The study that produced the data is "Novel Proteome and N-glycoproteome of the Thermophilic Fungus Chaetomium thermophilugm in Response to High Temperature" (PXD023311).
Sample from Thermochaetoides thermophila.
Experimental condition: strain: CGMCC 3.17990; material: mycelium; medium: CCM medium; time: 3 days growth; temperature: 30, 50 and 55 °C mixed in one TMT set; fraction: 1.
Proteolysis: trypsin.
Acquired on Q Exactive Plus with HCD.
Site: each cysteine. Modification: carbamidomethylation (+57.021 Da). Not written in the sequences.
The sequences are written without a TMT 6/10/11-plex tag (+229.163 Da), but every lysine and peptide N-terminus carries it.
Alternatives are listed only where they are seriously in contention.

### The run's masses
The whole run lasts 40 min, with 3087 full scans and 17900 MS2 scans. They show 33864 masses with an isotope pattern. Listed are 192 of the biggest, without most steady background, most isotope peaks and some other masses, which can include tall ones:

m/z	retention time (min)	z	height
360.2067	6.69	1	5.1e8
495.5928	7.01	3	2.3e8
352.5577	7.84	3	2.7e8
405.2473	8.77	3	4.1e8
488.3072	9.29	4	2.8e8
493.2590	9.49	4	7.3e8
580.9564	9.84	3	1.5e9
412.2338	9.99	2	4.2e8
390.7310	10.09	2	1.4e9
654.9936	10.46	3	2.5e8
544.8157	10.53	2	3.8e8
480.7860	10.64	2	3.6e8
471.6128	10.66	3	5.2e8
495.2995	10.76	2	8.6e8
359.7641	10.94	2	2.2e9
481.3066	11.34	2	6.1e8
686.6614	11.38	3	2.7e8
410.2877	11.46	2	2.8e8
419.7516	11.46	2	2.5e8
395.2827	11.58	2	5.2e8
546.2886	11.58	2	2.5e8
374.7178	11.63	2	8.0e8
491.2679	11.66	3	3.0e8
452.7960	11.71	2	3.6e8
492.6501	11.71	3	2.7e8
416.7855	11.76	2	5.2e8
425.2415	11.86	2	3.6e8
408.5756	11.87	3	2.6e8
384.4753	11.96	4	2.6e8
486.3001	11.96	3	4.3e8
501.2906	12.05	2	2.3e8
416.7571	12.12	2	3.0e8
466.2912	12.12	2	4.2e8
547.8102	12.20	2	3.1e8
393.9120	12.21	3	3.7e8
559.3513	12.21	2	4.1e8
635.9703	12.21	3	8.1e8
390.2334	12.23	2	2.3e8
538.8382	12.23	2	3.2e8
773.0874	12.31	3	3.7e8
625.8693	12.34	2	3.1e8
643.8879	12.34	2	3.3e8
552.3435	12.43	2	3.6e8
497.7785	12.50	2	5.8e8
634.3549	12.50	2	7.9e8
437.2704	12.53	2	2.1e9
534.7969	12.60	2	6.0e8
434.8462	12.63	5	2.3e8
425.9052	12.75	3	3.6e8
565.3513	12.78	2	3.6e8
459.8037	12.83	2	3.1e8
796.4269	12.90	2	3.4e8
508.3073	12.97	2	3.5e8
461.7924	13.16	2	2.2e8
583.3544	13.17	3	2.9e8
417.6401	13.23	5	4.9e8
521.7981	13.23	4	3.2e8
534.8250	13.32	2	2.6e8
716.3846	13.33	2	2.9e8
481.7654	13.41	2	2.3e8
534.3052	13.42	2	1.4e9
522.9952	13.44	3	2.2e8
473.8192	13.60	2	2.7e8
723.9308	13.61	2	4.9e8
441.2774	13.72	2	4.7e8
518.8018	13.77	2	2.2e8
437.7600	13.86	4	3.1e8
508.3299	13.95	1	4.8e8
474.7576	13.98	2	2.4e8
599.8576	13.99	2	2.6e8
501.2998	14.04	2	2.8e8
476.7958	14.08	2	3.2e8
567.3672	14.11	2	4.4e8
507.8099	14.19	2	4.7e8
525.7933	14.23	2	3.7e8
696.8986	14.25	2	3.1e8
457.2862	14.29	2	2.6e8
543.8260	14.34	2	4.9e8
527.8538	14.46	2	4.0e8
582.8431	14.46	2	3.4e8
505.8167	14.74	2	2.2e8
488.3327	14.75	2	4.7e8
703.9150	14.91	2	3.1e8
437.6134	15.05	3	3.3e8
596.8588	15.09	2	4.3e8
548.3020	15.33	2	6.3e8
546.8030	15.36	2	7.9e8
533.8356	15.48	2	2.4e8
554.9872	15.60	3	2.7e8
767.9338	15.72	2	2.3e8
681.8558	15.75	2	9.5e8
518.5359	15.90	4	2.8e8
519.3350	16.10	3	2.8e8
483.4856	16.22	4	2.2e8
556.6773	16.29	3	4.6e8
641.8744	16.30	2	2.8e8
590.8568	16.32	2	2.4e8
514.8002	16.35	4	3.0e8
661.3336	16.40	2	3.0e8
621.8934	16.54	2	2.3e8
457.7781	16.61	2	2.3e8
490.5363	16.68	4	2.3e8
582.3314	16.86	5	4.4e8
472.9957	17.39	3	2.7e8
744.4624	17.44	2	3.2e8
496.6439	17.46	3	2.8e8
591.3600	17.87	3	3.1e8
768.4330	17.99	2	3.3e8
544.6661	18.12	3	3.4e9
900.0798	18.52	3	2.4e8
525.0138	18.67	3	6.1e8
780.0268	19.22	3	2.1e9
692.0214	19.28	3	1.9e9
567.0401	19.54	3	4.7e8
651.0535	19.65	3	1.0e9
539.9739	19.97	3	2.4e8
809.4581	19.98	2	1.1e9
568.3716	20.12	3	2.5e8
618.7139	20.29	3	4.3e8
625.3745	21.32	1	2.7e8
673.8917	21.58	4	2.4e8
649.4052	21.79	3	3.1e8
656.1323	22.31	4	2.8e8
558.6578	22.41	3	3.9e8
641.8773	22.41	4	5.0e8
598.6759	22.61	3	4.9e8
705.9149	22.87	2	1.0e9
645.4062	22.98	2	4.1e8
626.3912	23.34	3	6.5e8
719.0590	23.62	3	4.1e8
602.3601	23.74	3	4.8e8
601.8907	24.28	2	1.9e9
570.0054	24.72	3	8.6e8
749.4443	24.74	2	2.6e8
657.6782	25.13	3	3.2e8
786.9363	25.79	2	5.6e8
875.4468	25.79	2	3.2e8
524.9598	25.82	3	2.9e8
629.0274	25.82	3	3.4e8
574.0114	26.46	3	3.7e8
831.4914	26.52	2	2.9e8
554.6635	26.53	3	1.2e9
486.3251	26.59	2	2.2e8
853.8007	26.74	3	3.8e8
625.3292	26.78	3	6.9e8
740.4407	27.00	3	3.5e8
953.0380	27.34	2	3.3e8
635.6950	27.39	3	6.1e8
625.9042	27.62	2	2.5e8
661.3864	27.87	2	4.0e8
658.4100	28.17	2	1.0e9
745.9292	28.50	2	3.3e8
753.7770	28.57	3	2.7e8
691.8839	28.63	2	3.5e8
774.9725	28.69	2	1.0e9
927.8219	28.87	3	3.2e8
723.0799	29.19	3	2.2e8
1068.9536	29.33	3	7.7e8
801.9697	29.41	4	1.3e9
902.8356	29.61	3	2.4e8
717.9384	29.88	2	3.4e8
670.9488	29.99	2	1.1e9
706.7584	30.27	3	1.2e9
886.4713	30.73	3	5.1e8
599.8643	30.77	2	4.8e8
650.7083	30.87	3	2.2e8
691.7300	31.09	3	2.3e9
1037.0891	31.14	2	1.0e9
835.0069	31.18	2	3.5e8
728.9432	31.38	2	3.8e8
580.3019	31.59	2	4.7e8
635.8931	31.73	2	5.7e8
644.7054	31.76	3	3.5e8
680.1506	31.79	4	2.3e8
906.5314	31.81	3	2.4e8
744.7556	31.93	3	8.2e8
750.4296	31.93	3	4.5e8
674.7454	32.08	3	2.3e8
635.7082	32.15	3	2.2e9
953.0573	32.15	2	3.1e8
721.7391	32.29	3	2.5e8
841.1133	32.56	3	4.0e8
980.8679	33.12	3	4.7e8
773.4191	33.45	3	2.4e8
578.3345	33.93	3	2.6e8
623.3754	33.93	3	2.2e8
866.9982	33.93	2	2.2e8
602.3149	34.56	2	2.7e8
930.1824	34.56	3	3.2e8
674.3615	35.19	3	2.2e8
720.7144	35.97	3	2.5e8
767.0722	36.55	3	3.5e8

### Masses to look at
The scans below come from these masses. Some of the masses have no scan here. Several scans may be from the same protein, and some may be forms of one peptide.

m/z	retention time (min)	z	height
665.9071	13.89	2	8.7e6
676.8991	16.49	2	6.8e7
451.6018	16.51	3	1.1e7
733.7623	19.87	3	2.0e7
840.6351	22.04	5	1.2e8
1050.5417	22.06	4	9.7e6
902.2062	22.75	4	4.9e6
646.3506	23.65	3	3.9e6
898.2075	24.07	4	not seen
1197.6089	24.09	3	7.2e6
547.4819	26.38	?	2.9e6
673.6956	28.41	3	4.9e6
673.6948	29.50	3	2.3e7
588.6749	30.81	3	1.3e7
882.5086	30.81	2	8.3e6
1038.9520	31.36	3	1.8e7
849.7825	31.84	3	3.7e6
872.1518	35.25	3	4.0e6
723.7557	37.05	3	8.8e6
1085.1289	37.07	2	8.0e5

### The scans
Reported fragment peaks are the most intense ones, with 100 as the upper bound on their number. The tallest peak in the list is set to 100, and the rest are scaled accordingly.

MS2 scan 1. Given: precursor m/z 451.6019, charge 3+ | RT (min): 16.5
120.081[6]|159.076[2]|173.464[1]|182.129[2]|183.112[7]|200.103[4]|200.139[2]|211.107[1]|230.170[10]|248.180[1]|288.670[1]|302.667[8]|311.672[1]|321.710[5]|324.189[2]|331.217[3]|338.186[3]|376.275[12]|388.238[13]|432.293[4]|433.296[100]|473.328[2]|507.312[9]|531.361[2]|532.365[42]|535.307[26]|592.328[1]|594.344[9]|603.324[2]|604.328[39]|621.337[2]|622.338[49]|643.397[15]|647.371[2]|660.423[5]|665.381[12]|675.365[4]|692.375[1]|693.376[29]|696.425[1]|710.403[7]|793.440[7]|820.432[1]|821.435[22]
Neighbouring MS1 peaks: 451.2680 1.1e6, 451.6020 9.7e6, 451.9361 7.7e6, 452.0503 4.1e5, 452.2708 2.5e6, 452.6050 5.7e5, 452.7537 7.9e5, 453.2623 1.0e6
Peak labels: 433.296 [y2], 622.338 [b4], 532.365 [y3], 604.328 [b4-H2O], 693.376 [b5], 535.307 [b3], 821.435 [b6], 643.397 [y4-NH3], 388.238 [b2], 376.275 [y1], 665.381 [a5], 230.170 [tag ion], 594.344 [a4], 507.312 [a3], 793.440 [a6], 120.081 [imm F], 660.423 [y4], 675.365 [b5-H2O], 200.103 [internal-AQ], 331.217 [b1], 159.076 [internal-SA]
Assignment: TGFSAQVGK (very strong, 99%)
From: Initiation factor 2 beta-like protein (CTHT_0051270, G0SDC3, Chaetomium thermophilum)

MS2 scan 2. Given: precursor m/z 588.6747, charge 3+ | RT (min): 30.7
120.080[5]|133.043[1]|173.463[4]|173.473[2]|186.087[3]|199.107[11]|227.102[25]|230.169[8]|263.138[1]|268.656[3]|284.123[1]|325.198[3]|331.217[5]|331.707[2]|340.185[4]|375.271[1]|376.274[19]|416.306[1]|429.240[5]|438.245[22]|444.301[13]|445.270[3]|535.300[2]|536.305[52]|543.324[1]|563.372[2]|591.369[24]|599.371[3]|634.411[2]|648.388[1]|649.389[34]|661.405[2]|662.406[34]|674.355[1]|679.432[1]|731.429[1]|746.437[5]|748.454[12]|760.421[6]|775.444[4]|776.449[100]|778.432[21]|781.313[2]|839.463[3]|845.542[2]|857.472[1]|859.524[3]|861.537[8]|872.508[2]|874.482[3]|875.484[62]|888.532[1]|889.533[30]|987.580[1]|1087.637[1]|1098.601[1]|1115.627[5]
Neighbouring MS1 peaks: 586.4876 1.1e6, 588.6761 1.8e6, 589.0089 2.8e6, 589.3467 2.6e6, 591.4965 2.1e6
Peak labels: 776.449 [b5], 875.484 [y5], 536.305 [y2], 649.389 [y3], 662.406 [b4], 889.533 [b6], 227.102 [internal-PE], 591.369 [b3], 438.245 [y5++], 778.432 [y4], 376.274 [y1], 444.301 [b2], 748.454 [a5], 199.107 [internal-PE-CO], 861.537 [a6], 230.169 [tag ion], 760.421 [y4-H2O], 120.080 [imm F], 1115.627 [b8], 331.217 [b1], 429.240 [y5-H2O++], 340.185 [internal-LPE], 268.656 [y2++], 186.087 [internal-AN], 325.198 [y3++], 634.411 [a4], 563.372 [a3], 872.508 [b6-NH3], 1098.601 [b8-NH3], 416.306 [a2], 1087.637 [a8], 857.472 [y5-H2O], 133.043 [imm C(cam)]
Assignment: TIFANLPEICK (very strong, 99%)
From: Initiation factor 2 beta-like protein (CTHT_0051270, G0SDC3, Chaetomium thermophilum)

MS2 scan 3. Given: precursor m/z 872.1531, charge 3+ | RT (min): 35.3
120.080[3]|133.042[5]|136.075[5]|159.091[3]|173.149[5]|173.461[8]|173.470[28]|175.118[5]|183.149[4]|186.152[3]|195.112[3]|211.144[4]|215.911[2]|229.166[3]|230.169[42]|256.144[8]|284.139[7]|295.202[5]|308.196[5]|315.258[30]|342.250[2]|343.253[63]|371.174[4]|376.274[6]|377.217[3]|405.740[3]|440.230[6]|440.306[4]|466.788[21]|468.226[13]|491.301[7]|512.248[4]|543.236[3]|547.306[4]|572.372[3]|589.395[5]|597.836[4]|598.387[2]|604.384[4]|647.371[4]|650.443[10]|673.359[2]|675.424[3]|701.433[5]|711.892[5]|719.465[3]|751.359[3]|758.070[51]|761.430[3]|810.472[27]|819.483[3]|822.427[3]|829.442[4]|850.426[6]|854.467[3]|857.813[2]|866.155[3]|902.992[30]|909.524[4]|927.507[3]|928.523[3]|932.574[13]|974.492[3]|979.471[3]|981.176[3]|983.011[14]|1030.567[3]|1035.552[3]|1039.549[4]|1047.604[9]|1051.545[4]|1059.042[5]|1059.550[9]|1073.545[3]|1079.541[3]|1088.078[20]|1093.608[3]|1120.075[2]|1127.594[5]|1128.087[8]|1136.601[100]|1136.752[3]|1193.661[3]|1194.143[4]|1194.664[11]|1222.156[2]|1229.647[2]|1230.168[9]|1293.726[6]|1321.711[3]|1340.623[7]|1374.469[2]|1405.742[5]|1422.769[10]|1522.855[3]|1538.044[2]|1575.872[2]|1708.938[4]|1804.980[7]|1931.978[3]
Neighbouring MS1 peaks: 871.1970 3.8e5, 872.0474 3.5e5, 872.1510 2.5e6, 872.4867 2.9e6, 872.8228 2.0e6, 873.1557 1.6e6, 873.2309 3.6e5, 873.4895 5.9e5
Peak labels: 1136.601 [y17++], 343.253 [b1], 758.070 [y17+++], 230.169 [tag ion], 902.992 [y13++], 315.258 [a1], 810.472 [b5], 466.788 [y6++], 1088.078 [y16++], 983.011 [y14++], 468.226 [internal-PPLC], 932.574 [y6], 1194.664 [y8], 1422.769 [y10], 650.443 [b4], 1047.604 [y7], 1128.087 [y17-NH3++], 256.144 [internal-PW-CO], 1804.980 [y13], 284.139 [internal-PW], 1293.726 [y9], 308.196 [internal-PPL], 295.202 [y3++], 175.118 [y1], 133.042 [imm C(cam)], 1405.742 [y10-NH3], 589.395 [y3], 1127.594 [y17-H2O++], 711.892 [y10++], 1039.549 [y15++], 647.371 [y9++], 371.174 [internal-PLC], 183.149 [internal-PL-CO], 512.248 [internal-PWVE], 597.836 [y8++], 440.306 [b2], 211.144 [internal-PL], 854.467 [y12++], 819.483 [y5], 751.359 [internal-PPLCPW], 1321.711 [b9], 1093.608 [b7], 866.155 [p-H2O+++], 120.080 [imm F], 159.091 [imm W], 572.372 [y3-NH3], 761.430 [y11++], 195.112 [internal-PP], 1030.567 [y7-NH3], 974.492 [y14-NH3++], 543.236 [internal-CPWV]
Assignment: LPPLCPWVEVFDLTEGKR (very strong, 99%)
From: Uncharacterized protein (CTHT_0049450, G0SB98, Chaetomium thermophilum)

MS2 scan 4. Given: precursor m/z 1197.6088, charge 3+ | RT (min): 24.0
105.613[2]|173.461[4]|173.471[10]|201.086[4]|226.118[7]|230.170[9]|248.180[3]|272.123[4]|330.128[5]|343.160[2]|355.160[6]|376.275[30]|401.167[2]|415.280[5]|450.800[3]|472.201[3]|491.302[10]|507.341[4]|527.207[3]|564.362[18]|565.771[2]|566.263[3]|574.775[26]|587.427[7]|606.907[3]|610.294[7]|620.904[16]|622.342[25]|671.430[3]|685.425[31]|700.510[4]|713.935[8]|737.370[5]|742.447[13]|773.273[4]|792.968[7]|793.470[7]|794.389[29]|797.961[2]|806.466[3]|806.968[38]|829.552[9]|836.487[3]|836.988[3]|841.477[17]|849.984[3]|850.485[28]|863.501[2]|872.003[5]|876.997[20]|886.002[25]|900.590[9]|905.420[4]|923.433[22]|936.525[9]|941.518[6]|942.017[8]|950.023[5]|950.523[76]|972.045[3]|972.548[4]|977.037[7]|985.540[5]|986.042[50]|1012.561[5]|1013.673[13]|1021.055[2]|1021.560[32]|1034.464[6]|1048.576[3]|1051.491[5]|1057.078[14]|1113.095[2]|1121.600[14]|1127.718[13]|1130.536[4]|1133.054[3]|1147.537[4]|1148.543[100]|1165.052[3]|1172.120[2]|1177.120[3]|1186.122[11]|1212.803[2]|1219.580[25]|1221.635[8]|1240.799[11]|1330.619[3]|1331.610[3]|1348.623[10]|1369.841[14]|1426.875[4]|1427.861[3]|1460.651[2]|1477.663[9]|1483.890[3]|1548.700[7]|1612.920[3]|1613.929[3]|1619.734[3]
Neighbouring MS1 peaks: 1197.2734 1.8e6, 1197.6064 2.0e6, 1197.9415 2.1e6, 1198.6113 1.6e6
Peak labels: 1148.543 [y8], 950.523 [b14++], 986.042 [b15++], 806.968 [b11++], 1021.560 [b16++], 685.425 [b8++], 376.275 [y1], 794.389 [y5], 850.485 [b12++], 574.775 [y8++], 1219.580 [y9], 622.342 [y3], 886.002 [b13++], 923.433 [y6], 876.997 [b13-H2O++], 564.362 [b6++], 841.477 [b12-H2O++], 620.904 [b7++], 1121.600 [b18++], 1057.078 [b17++], 1369.841 [b8], 1127.718 [b6], 1013.673 [b5], 742.447 [b10++], 1240.799 [b7], 1186.122 [b19++], 1348.623 [y10], 491.302 [y2], 829.552 [b3], 900.590 [b4], 230.170 [tag ion], 1477.663 [y11], 713.935 [b9++], 1221.635 [b20++], 942.017 [b14-NH3++], 977.037 [b15-H2O++], 226.118 [internal-PQ], 1548.700 [y12], 610.294 [y9++], 587.427 [b1], 355.160 [internal-PQE], 1034.464 [y7-NH3], 941.518 [b14-H2O++], 1051.491 [y7], 415.280 [b3++], 330.128 [internal-AEE], 737.370 [y4], 1012.561 [b16-H2O++], 201.086 [internal-EA], 507.341 [b5++], 1426.875 [b9], 700.510 [b2], 905.420 [y6-H2O], 1130.536 [y8-H2O], 272.123 [internal-AEA], 527.207 [internal-PQEGD], 1483.890 [b10], 1619.734 [y13], 566.263 [y8-NH3++], 1177.120 [b19-H2O++], 1613.929 [b11 M+1], 1612.920 [b11], 450.800 [b4++], 1330.619 [y10-H2O], 1460.651 [y11-NH3], 1113.095 [b18-NH3++], 401.167 [internal-AAEE], 797.961 [b11-H2O++], 343.160 [internal-AEAA], 565.771 [y8-H2O++], 1212.803 [a7]
Assignment: KLEALNLEGGESAEAAAEEAPQEGDMDK as its M+1 isotope (very strong, 99%)
From: Initiation factor 2 beta-like protein (CTHT_0051270, G0SDC3, Chaetomium thermophilum)

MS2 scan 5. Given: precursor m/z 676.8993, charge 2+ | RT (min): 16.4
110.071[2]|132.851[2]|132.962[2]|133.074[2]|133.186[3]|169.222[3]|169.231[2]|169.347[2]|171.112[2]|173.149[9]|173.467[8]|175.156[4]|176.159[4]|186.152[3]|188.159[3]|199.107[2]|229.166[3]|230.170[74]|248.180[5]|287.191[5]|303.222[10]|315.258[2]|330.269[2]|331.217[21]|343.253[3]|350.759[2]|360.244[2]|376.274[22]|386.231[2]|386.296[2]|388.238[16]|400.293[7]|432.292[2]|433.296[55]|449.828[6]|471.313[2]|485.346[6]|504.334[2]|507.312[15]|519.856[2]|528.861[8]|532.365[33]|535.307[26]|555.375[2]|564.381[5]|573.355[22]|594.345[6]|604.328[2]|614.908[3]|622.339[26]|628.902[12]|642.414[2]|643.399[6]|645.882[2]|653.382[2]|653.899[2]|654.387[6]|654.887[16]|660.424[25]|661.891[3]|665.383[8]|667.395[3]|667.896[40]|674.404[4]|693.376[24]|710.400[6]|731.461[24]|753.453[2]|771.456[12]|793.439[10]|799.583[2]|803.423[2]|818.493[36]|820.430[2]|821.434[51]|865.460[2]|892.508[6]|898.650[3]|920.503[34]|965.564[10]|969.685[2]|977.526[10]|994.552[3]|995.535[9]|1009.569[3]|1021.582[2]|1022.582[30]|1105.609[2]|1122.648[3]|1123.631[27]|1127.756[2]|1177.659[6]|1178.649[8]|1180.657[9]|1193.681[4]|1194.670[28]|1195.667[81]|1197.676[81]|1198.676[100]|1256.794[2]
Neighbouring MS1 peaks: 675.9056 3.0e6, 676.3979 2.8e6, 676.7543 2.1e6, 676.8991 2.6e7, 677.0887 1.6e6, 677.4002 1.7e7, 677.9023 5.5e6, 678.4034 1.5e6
The same neutral mass as scan 1, in a different charge state and at about the same time. Recurring here: that scan's b3, b4, b5, b6, y1, y2, y3 and y4.
Peak labels: 230.170 [tag ion], 433.296 [y2], 821.434 [b6], 667.896 [p-H2O++], 818.493 [y6], 920.503 [b7], 532.365 [y3], 1022.582 [y8], 622.339 [b4], 535.307 [b3], 660.424 [y4], 693.376 [b5], 731.461 [y5], 376.274 [y1], 331.217 [b1], 388.238 [b2], 507.312 [a3], 793.439 [a6], 303.222 [a1], 965.564 [y7], 977.526 [b8], 665.383 [a5], 892.508 [a7], 594.345 [a4], 643.399 [y4-NH3], 604.328 [b4-H2O], 642.414 [y4-H2O], 360.244 [a2], 803.423 [b6-H2O]
Assignment: TGFSAQVGK (very strong, 99%)
From: Initiation factor 2 beta-like protein (CTHT_0051270, G0SDC3, Chaetomium thermophilum)

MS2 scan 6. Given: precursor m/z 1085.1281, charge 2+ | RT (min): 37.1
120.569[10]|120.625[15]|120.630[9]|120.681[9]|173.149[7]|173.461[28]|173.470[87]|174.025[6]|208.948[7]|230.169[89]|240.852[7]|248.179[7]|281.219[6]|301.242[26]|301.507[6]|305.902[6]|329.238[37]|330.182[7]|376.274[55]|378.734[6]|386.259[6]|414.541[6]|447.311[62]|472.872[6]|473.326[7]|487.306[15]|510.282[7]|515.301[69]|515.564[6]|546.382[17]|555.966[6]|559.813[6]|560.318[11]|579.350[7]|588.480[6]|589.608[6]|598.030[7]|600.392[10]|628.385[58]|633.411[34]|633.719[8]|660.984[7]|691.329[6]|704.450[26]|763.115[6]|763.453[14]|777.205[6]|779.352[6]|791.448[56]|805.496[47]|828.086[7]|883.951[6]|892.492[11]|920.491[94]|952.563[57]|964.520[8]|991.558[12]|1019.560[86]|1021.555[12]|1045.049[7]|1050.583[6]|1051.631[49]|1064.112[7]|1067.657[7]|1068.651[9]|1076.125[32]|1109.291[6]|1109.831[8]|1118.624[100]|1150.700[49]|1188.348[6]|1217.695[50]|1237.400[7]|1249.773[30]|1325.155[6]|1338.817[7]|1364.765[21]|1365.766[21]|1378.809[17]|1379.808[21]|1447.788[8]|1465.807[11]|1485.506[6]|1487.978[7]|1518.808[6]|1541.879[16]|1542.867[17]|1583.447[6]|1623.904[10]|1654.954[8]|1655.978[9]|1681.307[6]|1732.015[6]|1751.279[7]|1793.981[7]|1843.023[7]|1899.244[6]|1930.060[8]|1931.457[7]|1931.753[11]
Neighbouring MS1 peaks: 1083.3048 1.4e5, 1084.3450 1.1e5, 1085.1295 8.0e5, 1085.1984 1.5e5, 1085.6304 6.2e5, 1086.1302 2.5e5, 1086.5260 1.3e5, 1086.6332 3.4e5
Peak labels: 1118.624 [b8], 920.491 [b6], 230.169 [tag ion], 1019.560 [b7], 515.301 [b3], 447.311 [y2], 628.385 [b4], 952.563 [y7], 791.448 [b5], 376.274 [y1], 1217.695 [b9], 1150.700 [y9], 1051.631 [y8], 805.496 [y6], 329.238 [b1], 633.411 [y4], 1076.125 [p-H2O++], 1249.773 [y10], 301.242 [a1], 704.450 [y5], 1365.766 [b10 M+1], 1364.765 [b10], 1379.808 [y11 M+1], 546.382 [y3], 1378.809 [y11], 1541.879 [y12], 487.306 [a3], 763.453 [a5], 991.558 [a7], 1465.807 [b11], 892.492 [a6], 600.392 [a4], 1654.954 [y13], 1447.788 [b11-H2O], 1793.981 [b15], 386.259 [b2]
Assignment: VGELYEVVVFTASVAK (very strong, 99%)
From: FCP1 homology domain-containing protein (CTHT_0056880, G0SCE0, Chaetomium thermophilum)

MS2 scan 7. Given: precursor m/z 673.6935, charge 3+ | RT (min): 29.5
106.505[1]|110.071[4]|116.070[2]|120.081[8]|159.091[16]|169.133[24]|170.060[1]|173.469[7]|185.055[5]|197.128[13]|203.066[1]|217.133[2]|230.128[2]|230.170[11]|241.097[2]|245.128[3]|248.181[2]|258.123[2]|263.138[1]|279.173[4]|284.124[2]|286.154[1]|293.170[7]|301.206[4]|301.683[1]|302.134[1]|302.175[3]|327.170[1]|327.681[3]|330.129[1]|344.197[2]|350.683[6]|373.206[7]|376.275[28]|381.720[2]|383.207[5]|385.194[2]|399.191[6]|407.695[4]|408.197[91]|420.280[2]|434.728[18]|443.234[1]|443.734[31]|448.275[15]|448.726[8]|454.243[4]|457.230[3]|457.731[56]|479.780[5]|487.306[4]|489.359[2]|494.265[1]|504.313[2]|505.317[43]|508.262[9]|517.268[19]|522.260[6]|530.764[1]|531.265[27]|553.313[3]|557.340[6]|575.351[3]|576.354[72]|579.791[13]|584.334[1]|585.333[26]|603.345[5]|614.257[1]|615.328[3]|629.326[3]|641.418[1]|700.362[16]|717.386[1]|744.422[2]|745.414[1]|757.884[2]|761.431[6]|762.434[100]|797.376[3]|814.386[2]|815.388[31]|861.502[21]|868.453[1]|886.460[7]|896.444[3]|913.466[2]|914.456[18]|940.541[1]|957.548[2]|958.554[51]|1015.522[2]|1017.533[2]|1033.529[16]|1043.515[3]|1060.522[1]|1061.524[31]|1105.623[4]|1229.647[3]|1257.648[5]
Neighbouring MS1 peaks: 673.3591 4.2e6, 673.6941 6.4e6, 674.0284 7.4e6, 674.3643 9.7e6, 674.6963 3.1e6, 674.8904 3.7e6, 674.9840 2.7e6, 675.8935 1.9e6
Peak labels: 762.434 [y4], 408.197 [b5++], 576.354 [y3], 457.731 [b6++], 958.554 [y6], 505.317 [y2], 1061.524 [b7], 815.388 [b5], 376.275 [y1], 531.265 [b7++], 585.333 [b3], 169.133 [internal-PV-CO], 861.502 [y5], 914.456 [b6], 159.091 [imm W], 700.362 [b4], 1033.529 [a7], 448.275 [b2], 197.128 [internal-PV], 579.791 [b8++], 230.170 [tag ion], 120.081 [imm F], 448.726 [b6-H2O++], 293.170 [b3++], 373.206 [y4-NH3++], 886.460 [a6], 522.260 [b7-H2O++], 557.340 [a3], 350.683 [b4++], 399.191 [b5-H2O++], 1257.648 [b9], 479.780 [y6++], 383.207 [internal-PVW], 454.243 [internal-PVWA], 301.206 [b1], 487.306 [y2-H2O], 1105.623 [y7], 110.071 [imm H], 629.326 [b9++], 245.128 [internal-FP], 896.444 [b6-H2O], 1229.647 [a9], 1043.515 [b7-H2O], 797.376 [b5-H2O], 553.313 [y7++], 230.128 [internal-WA-CO], 381.720 [y4++], 420.280 [a2], 744.422 [y4-H2O], 217.133 [internal-FP-CO], 258.123 [internal-WA], 344.197 [internal-VFP], 757.884 [b11++], 330.129 [internal-N[Deamidated]DV], 286.154 [internal-VW], 940.541 [y6-H2O]
Assignment: AFHN[Deamidated]DVFPVWAEK (very strong, 99%)
From: Ornithine aminotransferase (CTHT_0070940, G0SFI4, Chaetomium thermophilum)

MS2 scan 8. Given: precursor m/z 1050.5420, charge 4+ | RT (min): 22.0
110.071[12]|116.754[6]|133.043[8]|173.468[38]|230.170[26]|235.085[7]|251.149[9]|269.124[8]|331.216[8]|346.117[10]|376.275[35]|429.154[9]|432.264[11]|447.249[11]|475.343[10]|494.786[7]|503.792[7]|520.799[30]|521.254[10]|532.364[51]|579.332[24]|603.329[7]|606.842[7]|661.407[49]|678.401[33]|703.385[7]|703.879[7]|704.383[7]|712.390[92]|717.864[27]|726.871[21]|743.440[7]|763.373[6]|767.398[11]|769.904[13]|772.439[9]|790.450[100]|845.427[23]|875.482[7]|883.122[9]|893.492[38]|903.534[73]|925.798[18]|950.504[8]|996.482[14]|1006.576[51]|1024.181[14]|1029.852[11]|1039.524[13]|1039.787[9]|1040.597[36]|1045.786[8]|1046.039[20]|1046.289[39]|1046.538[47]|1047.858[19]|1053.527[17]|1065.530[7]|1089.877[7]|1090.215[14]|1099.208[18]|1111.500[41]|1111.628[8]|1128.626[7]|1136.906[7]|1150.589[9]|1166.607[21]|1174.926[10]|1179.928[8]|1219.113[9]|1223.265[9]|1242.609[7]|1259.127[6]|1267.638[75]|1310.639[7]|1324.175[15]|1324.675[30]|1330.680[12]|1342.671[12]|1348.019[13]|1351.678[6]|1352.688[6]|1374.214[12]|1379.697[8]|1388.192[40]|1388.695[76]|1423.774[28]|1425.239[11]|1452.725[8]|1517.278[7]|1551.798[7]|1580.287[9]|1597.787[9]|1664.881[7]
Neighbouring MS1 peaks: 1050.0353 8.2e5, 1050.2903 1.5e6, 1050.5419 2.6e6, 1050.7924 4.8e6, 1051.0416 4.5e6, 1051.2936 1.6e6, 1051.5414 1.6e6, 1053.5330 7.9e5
Peak labels: 790.450 [y5], 712.390 [y11++], 1388.695 [b20++ M+1], 1267.638 [y18++], 903.534 [y6], 1006.576 [b7], 532.364 [y3], 661.407 [y4], 1046.538 [p-NH3++++ M+2], 1388.192 [b20++], 1046.289 [p-NH3++++ M+1], 893.492 [b6], 1040.597 [y7], 376.275 [y1], 678.401 [b4], 520.799 [y7++], 1324.675 [y19++ M+1], 1423.774 [y11], 230.170 [tag ion], 579.332 [b3], 845.427 [y18+++], 1166.607 [b8], 1046.039 [p-NH3++++], 1099.208 [b25+++], 925.798 [b20+++], 1053.527 [b24+++], 1324.175 [y19++], 996.482 [internal-PHKECD], 769.904 [y12++], 110.071 [imm H], 1330.680 [b19++], 432.264 [b2], 1029.852 [b23+++], 475.343 [y2], 346.117 [internal-CGQ], 883.122 [y19+++], 1150.589 [y16++], 1219.113 [y17++], 772.439 [y5-H2O], 251.149 [internal-HL], 1045.786 [p-H2O++++], 1111.628 [y8], 1179.928 [b27+++], 331.216 [b1], 1452.725 [b11], 133.043 [imm C(cam)], 1551.798 [b12], 875.482 [b6-H2O], 704.383 [y11-NH3++ M+1], 1136.906 [b26+++], 703.879 [y11-NH3++], 703.385 [y11-H2O++], 606.842 [y9++], 1128.626 [b16++], 1664.881 [b13], 1259.127 [y18-NH3++], 1352.688 [b10 M+1], 1351.678 [b10]
Assignment: TTFVNTLCGQTVLPHKECDDPNTAHLEEGVK as its M+1 isotope (very strong, 99%)
From: Septin-type G domain-containing protein (CTHT_0011000, G0S0R8, Chaetomium thermophilum)

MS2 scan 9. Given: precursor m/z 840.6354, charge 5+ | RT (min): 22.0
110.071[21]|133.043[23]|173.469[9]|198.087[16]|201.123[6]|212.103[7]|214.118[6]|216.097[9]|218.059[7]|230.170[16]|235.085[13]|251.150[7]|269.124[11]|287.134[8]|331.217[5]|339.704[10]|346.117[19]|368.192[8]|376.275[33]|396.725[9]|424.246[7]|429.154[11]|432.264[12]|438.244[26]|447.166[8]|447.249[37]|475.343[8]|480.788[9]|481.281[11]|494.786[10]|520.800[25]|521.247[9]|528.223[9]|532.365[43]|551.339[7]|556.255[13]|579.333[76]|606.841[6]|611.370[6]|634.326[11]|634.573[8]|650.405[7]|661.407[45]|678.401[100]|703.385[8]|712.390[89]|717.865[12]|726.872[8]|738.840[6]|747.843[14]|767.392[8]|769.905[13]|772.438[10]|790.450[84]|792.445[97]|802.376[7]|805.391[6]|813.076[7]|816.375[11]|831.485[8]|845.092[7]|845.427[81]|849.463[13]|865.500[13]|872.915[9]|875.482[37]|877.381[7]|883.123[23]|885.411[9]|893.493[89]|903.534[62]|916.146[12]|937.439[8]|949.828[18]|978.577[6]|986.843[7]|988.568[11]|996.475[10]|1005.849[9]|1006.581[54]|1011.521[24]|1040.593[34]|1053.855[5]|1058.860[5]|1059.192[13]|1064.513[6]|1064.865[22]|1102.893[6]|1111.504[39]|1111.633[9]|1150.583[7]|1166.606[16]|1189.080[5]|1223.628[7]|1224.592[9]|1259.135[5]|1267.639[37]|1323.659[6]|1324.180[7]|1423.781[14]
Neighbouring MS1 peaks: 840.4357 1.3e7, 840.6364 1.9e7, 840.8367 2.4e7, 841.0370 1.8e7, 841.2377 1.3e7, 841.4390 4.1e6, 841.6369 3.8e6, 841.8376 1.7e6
Peak labels: 678.401 [b4], 792.445 [b5], 712.390 [y11++], 893.493 [b6], 790.450 [y5], 845.427 [y18+++], 579.333 [b3], 903.534 [y6], 1006.581 [b7], 661.407 [y4], 532.365 [y3], 875.482 [b6-H2O], 1267.639 [y18++], 1040.593 [y7], 376.275 [y1], 520.800 [y7++], 1011.521 [y23+++], 883.123 [y19+++], 133.043 [imm C(cam)], 1064.865 [y24+++], 110.071 [imm H], 346.117 [internal-CGQ], 949.828 [y21+++], 230.170 [tag ion], 198.087 [internal-NT-H2O], 1166.606 [b8], 1423.781 [y11], 769.905 [y12++], 865.500 [a6], 916.146 [y20+++], 432.264 [b2], 269.124 [internal-GQT-H2O], 988.568 [b7-H2O], 634.326 [internal-PNTAHL], 996.475 [internal-PHKECD], 772.438 [y5-H2O], 216.097 [internal-NT], 1111.633 [y8], 521.247 [internal-PNTAH], 767.392 [y16+++], 703.385 [y11-H2O++], 447.166 [internal-CGQT], 287.134 [internal-GQT], 475.343 [y2], 1150.583 [y16++], 1324.180 [y19++], 551.339 [a3], 251.150 [internal-HL], 1223.628 [b9], 218.059 [internal-CG], 650.405 [a4], 813.076 [y17+++], 212.103 [internal-PN], 978.577 [a7], 214.118 [internal-VN], 201.123 [internal-TV], 606.841 [y9++], 331.217 [b1], 1259.135 [y18-NH3++]
Assignment: TTFVNTLCGQTVLPHKECDDPNTAHLEEGVK as its M+1 isotope (very strong, 99%)
From: Septin-type G domain-containing protein (CTHT_0011000, G0S0R8, Chaetomium thermophilum)

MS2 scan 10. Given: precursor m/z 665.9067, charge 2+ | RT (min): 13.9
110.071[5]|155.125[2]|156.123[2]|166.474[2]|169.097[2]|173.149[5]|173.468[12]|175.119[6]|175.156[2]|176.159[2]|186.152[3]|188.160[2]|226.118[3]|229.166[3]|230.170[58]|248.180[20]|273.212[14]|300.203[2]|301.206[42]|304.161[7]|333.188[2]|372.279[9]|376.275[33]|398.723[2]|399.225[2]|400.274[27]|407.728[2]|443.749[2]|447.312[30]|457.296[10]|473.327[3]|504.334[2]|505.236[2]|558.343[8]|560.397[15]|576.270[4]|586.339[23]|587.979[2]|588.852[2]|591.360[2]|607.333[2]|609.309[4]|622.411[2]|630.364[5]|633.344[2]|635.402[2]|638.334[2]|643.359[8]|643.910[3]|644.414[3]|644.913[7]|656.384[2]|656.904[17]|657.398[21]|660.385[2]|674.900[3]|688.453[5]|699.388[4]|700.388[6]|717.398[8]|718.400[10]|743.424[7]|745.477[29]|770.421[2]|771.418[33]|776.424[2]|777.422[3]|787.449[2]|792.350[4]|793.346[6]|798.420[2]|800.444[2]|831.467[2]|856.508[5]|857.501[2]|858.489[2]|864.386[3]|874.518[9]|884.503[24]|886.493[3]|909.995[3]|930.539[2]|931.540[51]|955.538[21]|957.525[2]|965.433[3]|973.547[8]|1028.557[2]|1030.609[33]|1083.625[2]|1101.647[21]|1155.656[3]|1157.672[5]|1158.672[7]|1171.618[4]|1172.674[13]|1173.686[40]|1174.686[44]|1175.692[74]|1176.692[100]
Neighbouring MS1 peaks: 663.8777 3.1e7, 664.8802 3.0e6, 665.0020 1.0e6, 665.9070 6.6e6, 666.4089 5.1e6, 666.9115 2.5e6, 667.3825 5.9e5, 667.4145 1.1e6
Peak labels: 230.170 [tag ion], 931.540 [y7], 301.206 [b1], 1030.609 [y8], 376.275 [y1], 771.418 [b6], 447.312 [y2], 745.477 [y5], 400.274 [b2], 884.503 [b7], 586.339 [b4], 657.398 [p-NH3++], 955.538 [b8], 656.904 [p-H2O++], 560.397 [y3], 273.212 [a1], 457.296 [b3], 874.518 [y6], 372.279 [a2], 558.343 [a4], 643.359 [b5], 743.424 [a6], 856.508 [y6-H2O], 688.453 [y4]
Assignment: AVGEGQIAK (very strong, 99%)
From: Poly [ADP-ribose] polymerase (CTHT_0050720, G0SD40, Chaetomium thermophilum)
Looks chimeric with: VVSDSPAAATASEAGDSAR/3 at m/z 664.33, with 175.119 [y1], 333.188 [y3], 505.236 [y5], 576.270 [y6], 630.364 [b4], 717.398 [b5], 792.350 [y8]

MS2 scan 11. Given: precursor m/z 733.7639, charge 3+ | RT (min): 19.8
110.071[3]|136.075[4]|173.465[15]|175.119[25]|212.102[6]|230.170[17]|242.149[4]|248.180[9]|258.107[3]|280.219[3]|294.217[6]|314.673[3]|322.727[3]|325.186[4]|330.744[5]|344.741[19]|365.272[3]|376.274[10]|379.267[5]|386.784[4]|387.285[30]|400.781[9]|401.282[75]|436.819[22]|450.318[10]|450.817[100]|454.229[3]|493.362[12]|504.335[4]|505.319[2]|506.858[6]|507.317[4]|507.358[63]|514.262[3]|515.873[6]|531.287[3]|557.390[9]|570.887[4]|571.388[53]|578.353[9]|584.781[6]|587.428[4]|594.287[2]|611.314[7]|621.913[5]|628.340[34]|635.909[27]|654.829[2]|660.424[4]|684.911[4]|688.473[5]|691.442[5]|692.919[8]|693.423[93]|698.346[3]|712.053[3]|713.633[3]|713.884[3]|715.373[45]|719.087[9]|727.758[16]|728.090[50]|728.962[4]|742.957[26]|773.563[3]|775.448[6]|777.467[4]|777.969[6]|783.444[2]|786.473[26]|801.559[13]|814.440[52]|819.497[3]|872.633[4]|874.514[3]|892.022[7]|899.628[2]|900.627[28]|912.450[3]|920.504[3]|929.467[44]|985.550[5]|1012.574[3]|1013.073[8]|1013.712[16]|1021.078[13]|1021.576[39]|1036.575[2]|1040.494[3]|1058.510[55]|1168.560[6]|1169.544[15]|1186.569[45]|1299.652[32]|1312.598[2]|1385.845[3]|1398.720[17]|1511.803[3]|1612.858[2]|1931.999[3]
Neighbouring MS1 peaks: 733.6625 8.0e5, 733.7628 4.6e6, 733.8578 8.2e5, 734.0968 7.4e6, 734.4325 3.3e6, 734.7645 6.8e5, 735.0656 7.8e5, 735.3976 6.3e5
Peak labels: 450.817 [b4++], 693.423 [b8++], 401.282 [b3++], 507.358 [b5++], 1058.510 [y9], 571.388 [b6++], 814.440 [y7], 728.090 [p-NH3+++], 715.373 [y6], 1186.569 [y10], 929.467 [y8], 628.340 [y5], 1299.652 [y11], 900.627 [b4], 635.909 [b7++], 786.473 [b10++], 742.957 [b9++], 175.119 [y1], 344.741 [b2++], 1398.720 [y12], 230.170 [tag ion], 727.758 [p-H2O+++], 1013.712 [b5], 1169.544 [y10-NH3], 801.559 [b3], 611.314 [y5-NH3], 892.022 [b12++], 584.781 [y10-H2O++], 294.217 [b1++], 1168.560 [y10-H2O], 777.969 [b10-H2O++ M+1], 212.102 [internal-PN], 688.473 [b2], 587.428 [b1], 777.467 [b10-H2O++], 325.186 [internal-PNL], 684.911 [b8-NH3++], 872.633 [a4], 242.149 [internal-IQ], 314.673 [y5++], 454.229 [internal-PNLE], 698.346 [y6-NH3], 514.262 [y4-NH3], 258.107 [internal-QE], 1385.845 [b8], 1511.803 [y13], 773.563 [a3], 1040.494 [y9-H2O], 531.287 [y4], 1612.858 [y14]
Assignment: KTIVIQEDVSPNLER (very strong, 99%)
From: CCR4-Not complex 3'-5'-exoribonuclease subunit Ccr4 (CTHT_0068500, G0SH31, Chaetomium thermophilum)

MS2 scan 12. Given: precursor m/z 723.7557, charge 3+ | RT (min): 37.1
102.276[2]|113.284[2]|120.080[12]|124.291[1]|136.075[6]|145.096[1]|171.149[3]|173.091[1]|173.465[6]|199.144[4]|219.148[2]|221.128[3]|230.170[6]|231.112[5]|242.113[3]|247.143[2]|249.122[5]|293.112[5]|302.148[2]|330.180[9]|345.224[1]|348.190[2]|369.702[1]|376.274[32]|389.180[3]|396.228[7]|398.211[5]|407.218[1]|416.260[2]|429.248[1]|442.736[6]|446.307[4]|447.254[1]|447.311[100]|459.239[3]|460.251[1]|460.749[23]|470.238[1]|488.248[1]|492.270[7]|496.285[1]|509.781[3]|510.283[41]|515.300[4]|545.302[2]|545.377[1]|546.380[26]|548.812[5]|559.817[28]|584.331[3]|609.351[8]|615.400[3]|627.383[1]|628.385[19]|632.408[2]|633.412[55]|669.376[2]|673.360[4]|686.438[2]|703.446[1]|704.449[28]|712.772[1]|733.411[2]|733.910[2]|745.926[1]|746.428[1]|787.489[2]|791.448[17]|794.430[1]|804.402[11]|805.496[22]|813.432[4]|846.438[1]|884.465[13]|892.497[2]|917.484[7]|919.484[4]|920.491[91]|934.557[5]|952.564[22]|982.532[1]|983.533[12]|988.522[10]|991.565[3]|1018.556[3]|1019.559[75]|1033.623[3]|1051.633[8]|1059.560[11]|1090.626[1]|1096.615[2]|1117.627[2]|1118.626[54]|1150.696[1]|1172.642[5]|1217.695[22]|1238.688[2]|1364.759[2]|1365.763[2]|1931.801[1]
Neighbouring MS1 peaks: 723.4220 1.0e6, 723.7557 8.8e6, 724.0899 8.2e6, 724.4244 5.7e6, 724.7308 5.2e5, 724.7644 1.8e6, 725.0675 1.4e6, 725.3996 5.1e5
The same neutral mass as scan 6, in a different charge state and at about the same time. Shared peaks include scan 6's y2, y3, y4, y5, y6, y7, y8 and y9.
Peak labels: 447.311 [y2], 920.491 [b6], 1019.559 [b7], 633.412 [y4], 1118.626 [b8], 376.274 [y1], 704.449 [y5], 546.380 [y3], 1217.695 [b9], 805.496 [y6], 952.564 [y7], 628.385 [b4], 791.448 [b5], 120.080 [imm F], 330.180 [internal-VFT-H2O], 1051.633 [y8], 136.075 [imm Y], 230.170 [tag ion], 934.557 [y7-H2O], 231.112 [internal-FT-H2O], 249.122 [internal-FT], 293.112 [internal-YE], 199.144 [internal-VV], 515.300 [b3], 221.128 [internal-FT-CO], 1033.623 [y8-H2O], 991.565 [a7], 615.400 [y4-H2O], 171.149 [internal-VV-CO], 892.497 [y14++], 787.489 [y6-H2O], 247.143 [internal-VF], 1365.763 [b10 M+1], 1364.759 [b10], 219.148 [internal-VF-CO], 348.190 [internal-VFT], 686.438 [y5-H2O], 1090.626 [a8], 145.096 [internal-TA-CO], 173.091 [internal-TA], 1150.696 [y9]
Assignment: VGELYEVVVFTASVAK (very strong, 99%)
From: FCP1 homology domain-containing protein (CTHT_0056880, G0SCE0, Chaetomium thermophilum)

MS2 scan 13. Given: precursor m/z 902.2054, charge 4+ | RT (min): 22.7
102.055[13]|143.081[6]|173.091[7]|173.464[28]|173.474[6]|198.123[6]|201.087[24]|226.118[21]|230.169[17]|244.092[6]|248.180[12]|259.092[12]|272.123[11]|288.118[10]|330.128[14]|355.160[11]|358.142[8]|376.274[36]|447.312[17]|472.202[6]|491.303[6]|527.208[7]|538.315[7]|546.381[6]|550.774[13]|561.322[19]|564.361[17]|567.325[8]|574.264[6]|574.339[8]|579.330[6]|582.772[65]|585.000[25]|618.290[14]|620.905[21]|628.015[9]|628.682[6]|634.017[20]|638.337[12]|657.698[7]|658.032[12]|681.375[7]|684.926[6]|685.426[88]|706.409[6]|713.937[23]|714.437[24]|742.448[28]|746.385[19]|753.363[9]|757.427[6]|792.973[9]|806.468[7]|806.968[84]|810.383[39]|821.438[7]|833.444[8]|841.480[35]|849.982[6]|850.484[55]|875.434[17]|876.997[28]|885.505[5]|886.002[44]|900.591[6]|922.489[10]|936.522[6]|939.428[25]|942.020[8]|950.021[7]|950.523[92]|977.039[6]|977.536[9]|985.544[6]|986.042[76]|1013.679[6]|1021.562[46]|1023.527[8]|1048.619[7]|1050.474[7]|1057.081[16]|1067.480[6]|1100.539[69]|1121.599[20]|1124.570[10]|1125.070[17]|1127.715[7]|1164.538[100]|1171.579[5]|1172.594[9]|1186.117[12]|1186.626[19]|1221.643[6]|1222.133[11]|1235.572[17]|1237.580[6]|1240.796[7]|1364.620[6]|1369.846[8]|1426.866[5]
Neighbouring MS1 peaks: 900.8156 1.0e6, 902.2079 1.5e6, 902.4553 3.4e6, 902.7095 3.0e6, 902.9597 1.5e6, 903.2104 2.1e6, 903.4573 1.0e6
Peak labels: 1164.538 [y8], 950.523 [b14++], 685.426 [b8++], 806.968 [b11++], 986.042 [b15++], 1100.539 [y8-CH4SO], 582.772 [y8++], 850.484 [b12++], 1021.562 [b16++], 886.002 [b13++], 810.383 [y5], 376.274 [y1], 841.480 [b12-H2O++], 742.448 [b10++], 876.997 [b13-H2O++], 939.428 [y6], 714.437 [b9++ M+1], 201.087 [internal-EA], 713.937 [b9++], 226.118 [internal-PQ], 620.905 [b7++], 1121.599 [b18++], 1186.626 [b19++ M+1], 746.385 [y5-CH4SO], 1235.572 [y9], 875.434 [y6-CH4SO], 564.361 [b6++], 230.169 [tag ion], 1057.081 [b17++], 330.128 [internal-AEE], 618.290 [y9++], 102.055 [imm E], 550.774 [y8-CH4SO++], 638.337 [y3], 1186.117 [b19++], 259.092 [internal-EE], 355.160 [internal-PQE], 272.123 [internal-AEA], 288.118 [internal-ESA], 977.536 [b15-NH3++], 753.363 [y4], 1369.846 [b8], 942.020 [b14-NH3++], 574.339 [y3-CH4SO], 527.208 [internal-PQEGD], 1240.796 [b7], 173.091 [internal-EA-CO], 1127.715 [b6], 491.303 [y2], 977.039 [b15-H2O++], 1013.679 [b5], 1364.620 [y10], 244.092 [internal-EGG], 1067.480 [y7], 1221.643 [b20++], 198.123 [internal-PQ-CO], 143.081 [internal-AA], 900.591 [b4], 574.264 [y8-NH3++], 1171.579 [y9-CH4SO], 1426.866 [b9]
Assignment: KLEALNLEGGESAEAAAEEAPQEGDM[Oxidation]DK (very strong, 99%)
From: Initiation factor 2 beta-like protein (CTHT_0051270, G0SDC3, Chaetomium thermophilum)

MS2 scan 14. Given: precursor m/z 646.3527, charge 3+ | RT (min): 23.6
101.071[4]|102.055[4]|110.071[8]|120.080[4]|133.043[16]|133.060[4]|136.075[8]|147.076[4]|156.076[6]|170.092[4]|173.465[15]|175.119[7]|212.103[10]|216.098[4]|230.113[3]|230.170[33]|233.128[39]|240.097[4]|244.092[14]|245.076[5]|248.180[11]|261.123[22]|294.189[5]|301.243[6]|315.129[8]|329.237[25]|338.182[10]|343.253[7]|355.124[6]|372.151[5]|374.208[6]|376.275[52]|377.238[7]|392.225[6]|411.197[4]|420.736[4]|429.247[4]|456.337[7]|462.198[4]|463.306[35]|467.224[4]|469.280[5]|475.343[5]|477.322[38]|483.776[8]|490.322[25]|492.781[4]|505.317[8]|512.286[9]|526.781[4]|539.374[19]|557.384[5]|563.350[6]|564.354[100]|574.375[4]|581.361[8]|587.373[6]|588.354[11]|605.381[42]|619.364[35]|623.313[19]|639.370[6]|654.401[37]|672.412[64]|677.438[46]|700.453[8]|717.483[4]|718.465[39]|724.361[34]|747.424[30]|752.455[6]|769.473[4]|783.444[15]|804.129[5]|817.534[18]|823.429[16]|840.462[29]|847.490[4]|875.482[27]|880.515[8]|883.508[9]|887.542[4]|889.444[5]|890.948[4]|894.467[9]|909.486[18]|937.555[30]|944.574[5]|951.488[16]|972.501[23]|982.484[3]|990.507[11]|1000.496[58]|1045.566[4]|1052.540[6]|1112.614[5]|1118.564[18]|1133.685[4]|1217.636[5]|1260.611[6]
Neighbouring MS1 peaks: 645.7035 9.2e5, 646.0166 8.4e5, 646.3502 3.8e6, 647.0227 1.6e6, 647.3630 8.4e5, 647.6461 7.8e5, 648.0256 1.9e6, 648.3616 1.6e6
Peak labels: 564.354 [y3], 1000.496 [b7], 376.275 [y1], 677.438 [y4], 654.401 [b4], 463.306 [y2], 230.170 [tag ion], 937.555 [y6], 840.462 [b6], 329.237 [b1], 972.501 [a7], 539.374 [b3], 133.043 [imm C(cam)], 783.444 [b5], 136.075 [imm Y], 1260.611 [b9], 301.243 [a1], 374.208 [internal-PYI], 469.280 [y6++], 102.055 [imm E], 982.484 [b7-H2O]
Assignment: VPLDEGCPYITSK (very strong, 99%)
From: Poly [ADP-ribose] polymerase (CTHT_0050720, G0SD40, Chaetomium thermophilum)

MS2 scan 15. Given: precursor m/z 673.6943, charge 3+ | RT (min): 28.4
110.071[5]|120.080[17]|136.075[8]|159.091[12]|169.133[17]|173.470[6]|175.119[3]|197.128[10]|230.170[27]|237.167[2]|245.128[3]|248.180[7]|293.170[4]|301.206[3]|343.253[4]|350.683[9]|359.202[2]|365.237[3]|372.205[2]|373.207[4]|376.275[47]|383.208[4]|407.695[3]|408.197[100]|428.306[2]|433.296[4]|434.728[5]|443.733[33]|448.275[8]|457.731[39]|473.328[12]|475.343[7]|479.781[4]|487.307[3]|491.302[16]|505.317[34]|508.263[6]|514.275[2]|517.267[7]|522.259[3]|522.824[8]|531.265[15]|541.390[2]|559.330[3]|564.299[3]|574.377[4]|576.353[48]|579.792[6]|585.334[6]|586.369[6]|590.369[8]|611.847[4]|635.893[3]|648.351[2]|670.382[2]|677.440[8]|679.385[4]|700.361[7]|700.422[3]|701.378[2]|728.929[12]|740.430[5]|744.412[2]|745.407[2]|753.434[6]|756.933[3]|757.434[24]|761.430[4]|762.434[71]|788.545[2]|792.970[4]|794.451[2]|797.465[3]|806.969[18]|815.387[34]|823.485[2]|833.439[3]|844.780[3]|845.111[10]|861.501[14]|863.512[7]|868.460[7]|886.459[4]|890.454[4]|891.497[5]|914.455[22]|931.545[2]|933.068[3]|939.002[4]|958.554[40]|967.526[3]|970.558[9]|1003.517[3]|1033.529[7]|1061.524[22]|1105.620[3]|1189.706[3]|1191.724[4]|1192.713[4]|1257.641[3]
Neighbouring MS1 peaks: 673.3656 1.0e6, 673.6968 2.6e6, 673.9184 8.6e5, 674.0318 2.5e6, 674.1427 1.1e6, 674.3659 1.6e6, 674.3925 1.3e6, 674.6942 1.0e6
Same precursor as scan 7. Recurring here: that scan's y1, y2, y3, y4, y5, y6, y6++ and y7.
Peak labels: 408.197 [b5++], 762.434 [y4], 576.353 [y3], 376.275 [y1], 958.554 [y6], 457.731 [b6++], 815.387 [b5], 505.317 [y2], 230.170 [tag ion], 914.455 [b6], 1061.524 [b7], 169.133 [internal-PV-CO], 120.080 [imm F], 531.265 [b7++], 861.501 [y5], 159.091 [imm W], 197.128 [internal-PV], 350.683 [b4++], 448.275 [b2], 1033.529 [a7], 700.361 [b4], 585.334 [b3], 579.792 [b8++], 110.071 [imm H], 383.208 [internal-PVW], 293.170 [b3++], 373.207 [y4-NH3++], 479.781 [y6++], 886.459 [a6], 522.259 [b7-H2O++], 301.206 [b1], 245.128 [internal-FP], 1257.641 [b9], 487.307 [y2-H2O], 1105.620 [y7], 559.330 [y3-NH3], 745.407 [y4-NH3]
Assignment: AFHN[Deamidated]DVFPVWAEK (very strong, 99%)
From: Ornithine aminotransferase (CTHT_0070940, G0SFI4, Chaetomium thermophilum)

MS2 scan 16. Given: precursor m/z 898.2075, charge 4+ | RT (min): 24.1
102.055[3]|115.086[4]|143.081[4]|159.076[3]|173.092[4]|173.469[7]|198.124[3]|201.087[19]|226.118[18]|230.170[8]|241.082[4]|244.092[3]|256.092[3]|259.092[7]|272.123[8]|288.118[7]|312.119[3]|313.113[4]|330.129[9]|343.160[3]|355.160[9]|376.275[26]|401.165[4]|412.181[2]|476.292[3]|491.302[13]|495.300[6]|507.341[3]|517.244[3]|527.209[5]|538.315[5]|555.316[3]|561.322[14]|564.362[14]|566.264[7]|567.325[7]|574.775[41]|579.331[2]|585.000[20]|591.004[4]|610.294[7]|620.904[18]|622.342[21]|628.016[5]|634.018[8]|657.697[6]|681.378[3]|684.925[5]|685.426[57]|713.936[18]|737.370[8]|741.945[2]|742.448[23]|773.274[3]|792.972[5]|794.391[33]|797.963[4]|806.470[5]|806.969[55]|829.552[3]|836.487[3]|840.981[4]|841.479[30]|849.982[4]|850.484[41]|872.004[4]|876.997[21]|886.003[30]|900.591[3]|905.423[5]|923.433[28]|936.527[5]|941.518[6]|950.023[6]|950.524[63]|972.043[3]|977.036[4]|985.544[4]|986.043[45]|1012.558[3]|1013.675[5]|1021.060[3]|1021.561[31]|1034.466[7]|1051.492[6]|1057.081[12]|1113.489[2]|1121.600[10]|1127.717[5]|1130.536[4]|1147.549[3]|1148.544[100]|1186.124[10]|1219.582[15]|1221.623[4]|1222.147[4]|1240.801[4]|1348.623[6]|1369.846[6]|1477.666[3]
Relative to scan 13, this peptide measures about 15.99 Da lighter. Recurring here: scan 13's b14++, b15++, b16++, b17++, b18++, b19++, y1 and y2. Moved by the same mass: that scan's y3 to 622.342, y4 to 737.370, y5 to 794.391, y6 to 923.433, y7 to 1051.492.
Peak labels: 1148.544 [y8], 950.524 [b14++], 685.426 [b8++], 806.969 [b11++], 986.043 [b15++], 850.484 [b12++], 574.775 [y8++], 794.391 [y5], 1021.561 [b16++], 886.003 [b13++], 841.479 [b12-H2O++], 923.433 [y6], 376.275 [y1], 742.448 [b10++], 876.997 [b13-H2O++], 622.342 [y3], 201.087 [internal-EA], 713.936 [b9++], 226.118 [internal-PQ], 620.904 [b7++], 1219.582 [y9], 564.362 [b6++], 491.302 [y2], 1057.081 [b17++], 1186.124 [b19++], 1121.600 [b18++], 355.160 [internal-PQE], 330.129 [internal-AEE], 272.123 [internal-AEA], 737.370 [y4], 230.170 [tag ion], 259.092 [internal-EE], 288.118 [internal-ESA], 1034.466 [y7-NH3], 610.294 [y9++], 566.264 [y8-NH3++], 1051.492 [y7], 1348.623 [y10], 1369.846 [b8], 941.518 [b14-H2O++], 527.209 [internal-PQEGD], 1127.717 [b6], 1013.675 [b5], 905.423 [y6-H2O], 115.086 [internal-AA-CO], 143.081 [internal-AA], 1130.536 [y8-H2O], 977.036 [b15-H2O++], 1240.801 [b7], 797.963 [b11-H2O++], 241.082 [internal-EE-H2O], 401.165 [internal-AAEE], 173.092 [internal-EA-CO], 312.119 [internal-AEE-H2O], 102.055 [imm E], 159.076 [internal-SA], 507.341 [b5++], 343.160 [internal-AEAA], 900.591 [b4], 244.092 [internal-EGG], 517.244 [y7-H2O++], 1012.558 [b16-H2O++], 198.124 [internal-PQ-CO], 829.552 [b3], 1477.666 [y11], 412.181 [internal-PQEG]
Assignment: KLEALNLEGGESAEAAAEEAPQEGDMDK (very strong, 99%)
From: Initiation factor 2 beta-like protein (CTHT_0051270, G0SDC3, Chaetomium thermophilum)

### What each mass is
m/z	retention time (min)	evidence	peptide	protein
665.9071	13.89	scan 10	AVGEGQIAK	Poly [ADP-ribose] polymerase (G0SD40)
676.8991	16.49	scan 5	TGFSAQVGK	Initiation factor 2 beta-like protein (G0SDC3)
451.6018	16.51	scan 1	TGFSAQVGK	Initiation factor 2 beta-like protein (G0SDC3)
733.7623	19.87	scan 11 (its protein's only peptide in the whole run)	KTIVIQEDVSPNLER	CCR4-Not complex 3'-5'-exoribonuclease subunit Ccr4 (G0SH31) (rests on one peptide)
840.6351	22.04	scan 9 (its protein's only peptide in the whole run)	TTFVNTLCGQTVLPHKECDDPNTAHLEEGVK as its M+1 isotope	Septin-type G domain-containing protein (G0S0R8) (rests on one peptide)
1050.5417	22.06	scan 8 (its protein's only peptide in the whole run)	TTFVNTLCGQTVLPHKECDDPNTAHLEEGVK as its M+1 isotope	Septin-type G domain-containing protein (G0S0R8) (rests on one peptide)
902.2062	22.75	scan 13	KLEALNLEGGESAEAAAEEAPQEGDM[Oxidation]DK	Initiation factor 2 beta-like protein (G0SDC3)
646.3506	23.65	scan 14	VPLDEGCPYITSK	Poly [ADP-ribose] polymerase (G0SD40)
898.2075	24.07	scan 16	KLEALNLEGGESAEAAAEEAPQEGDMDK	Initiation factor 2 beta-like protein (G0SDC3)
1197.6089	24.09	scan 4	KLEALNLEGGESAEAAAEEAPQEGDMDK as its M+1 isotope	Initiation factor 2 beta-like protein (G0SDC3)
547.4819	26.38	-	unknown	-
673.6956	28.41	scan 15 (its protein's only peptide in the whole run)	AFHN[Deamidated]DVFPVWAEK	Ornithine aminotransferase (G0SFI4) (rests on one peptide)
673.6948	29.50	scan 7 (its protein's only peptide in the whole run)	AFHN[Deamidated]DVFPVWAEK	Ornithine aminotransferase (G0SFI4) (rests on one peptide)
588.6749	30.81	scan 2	TIFANLPEICK	Initiation factor 2 beta-like protein (G0SDC3)
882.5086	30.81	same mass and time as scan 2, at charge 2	TIFANLPEICK	Initiation factor 2 beta-like protein (G0SDC3)
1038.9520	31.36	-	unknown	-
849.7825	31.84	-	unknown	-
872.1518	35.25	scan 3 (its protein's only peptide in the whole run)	LPPLCPWVEVFDLTEGKR	Uncharacterized protein (G0SB98) (rests on one peptide)
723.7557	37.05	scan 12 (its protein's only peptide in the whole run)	VGELYEVVVFTASVAK	FCP1 homology domain-containing protein (G0SCE0) (rests on one peptide)
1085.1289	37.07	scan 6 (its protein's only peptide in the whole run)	VGELYEVVVFTASVAK	FCP1 homology domain-containing protein (G0SCE0) (rests on one peptide)

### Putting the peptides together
- Scans 1, 2, 4, 5, 13 and 16: 3 peptides of Initiation factor 2 beta-like protein (CTHT_0051270, G0SDC3, Chaetomium thermophilum). These scans cover residues 146-173, 229-239 and 329-337 of its 343 residues.
- Scans 10 and 14: 2 peptides of Poly [ADP-ribose] polymerase (CTHT_0050720, G0SD40, Chaetomium thermophilum). These scans cover residues 203-211 and 217-229 of its 725 residues.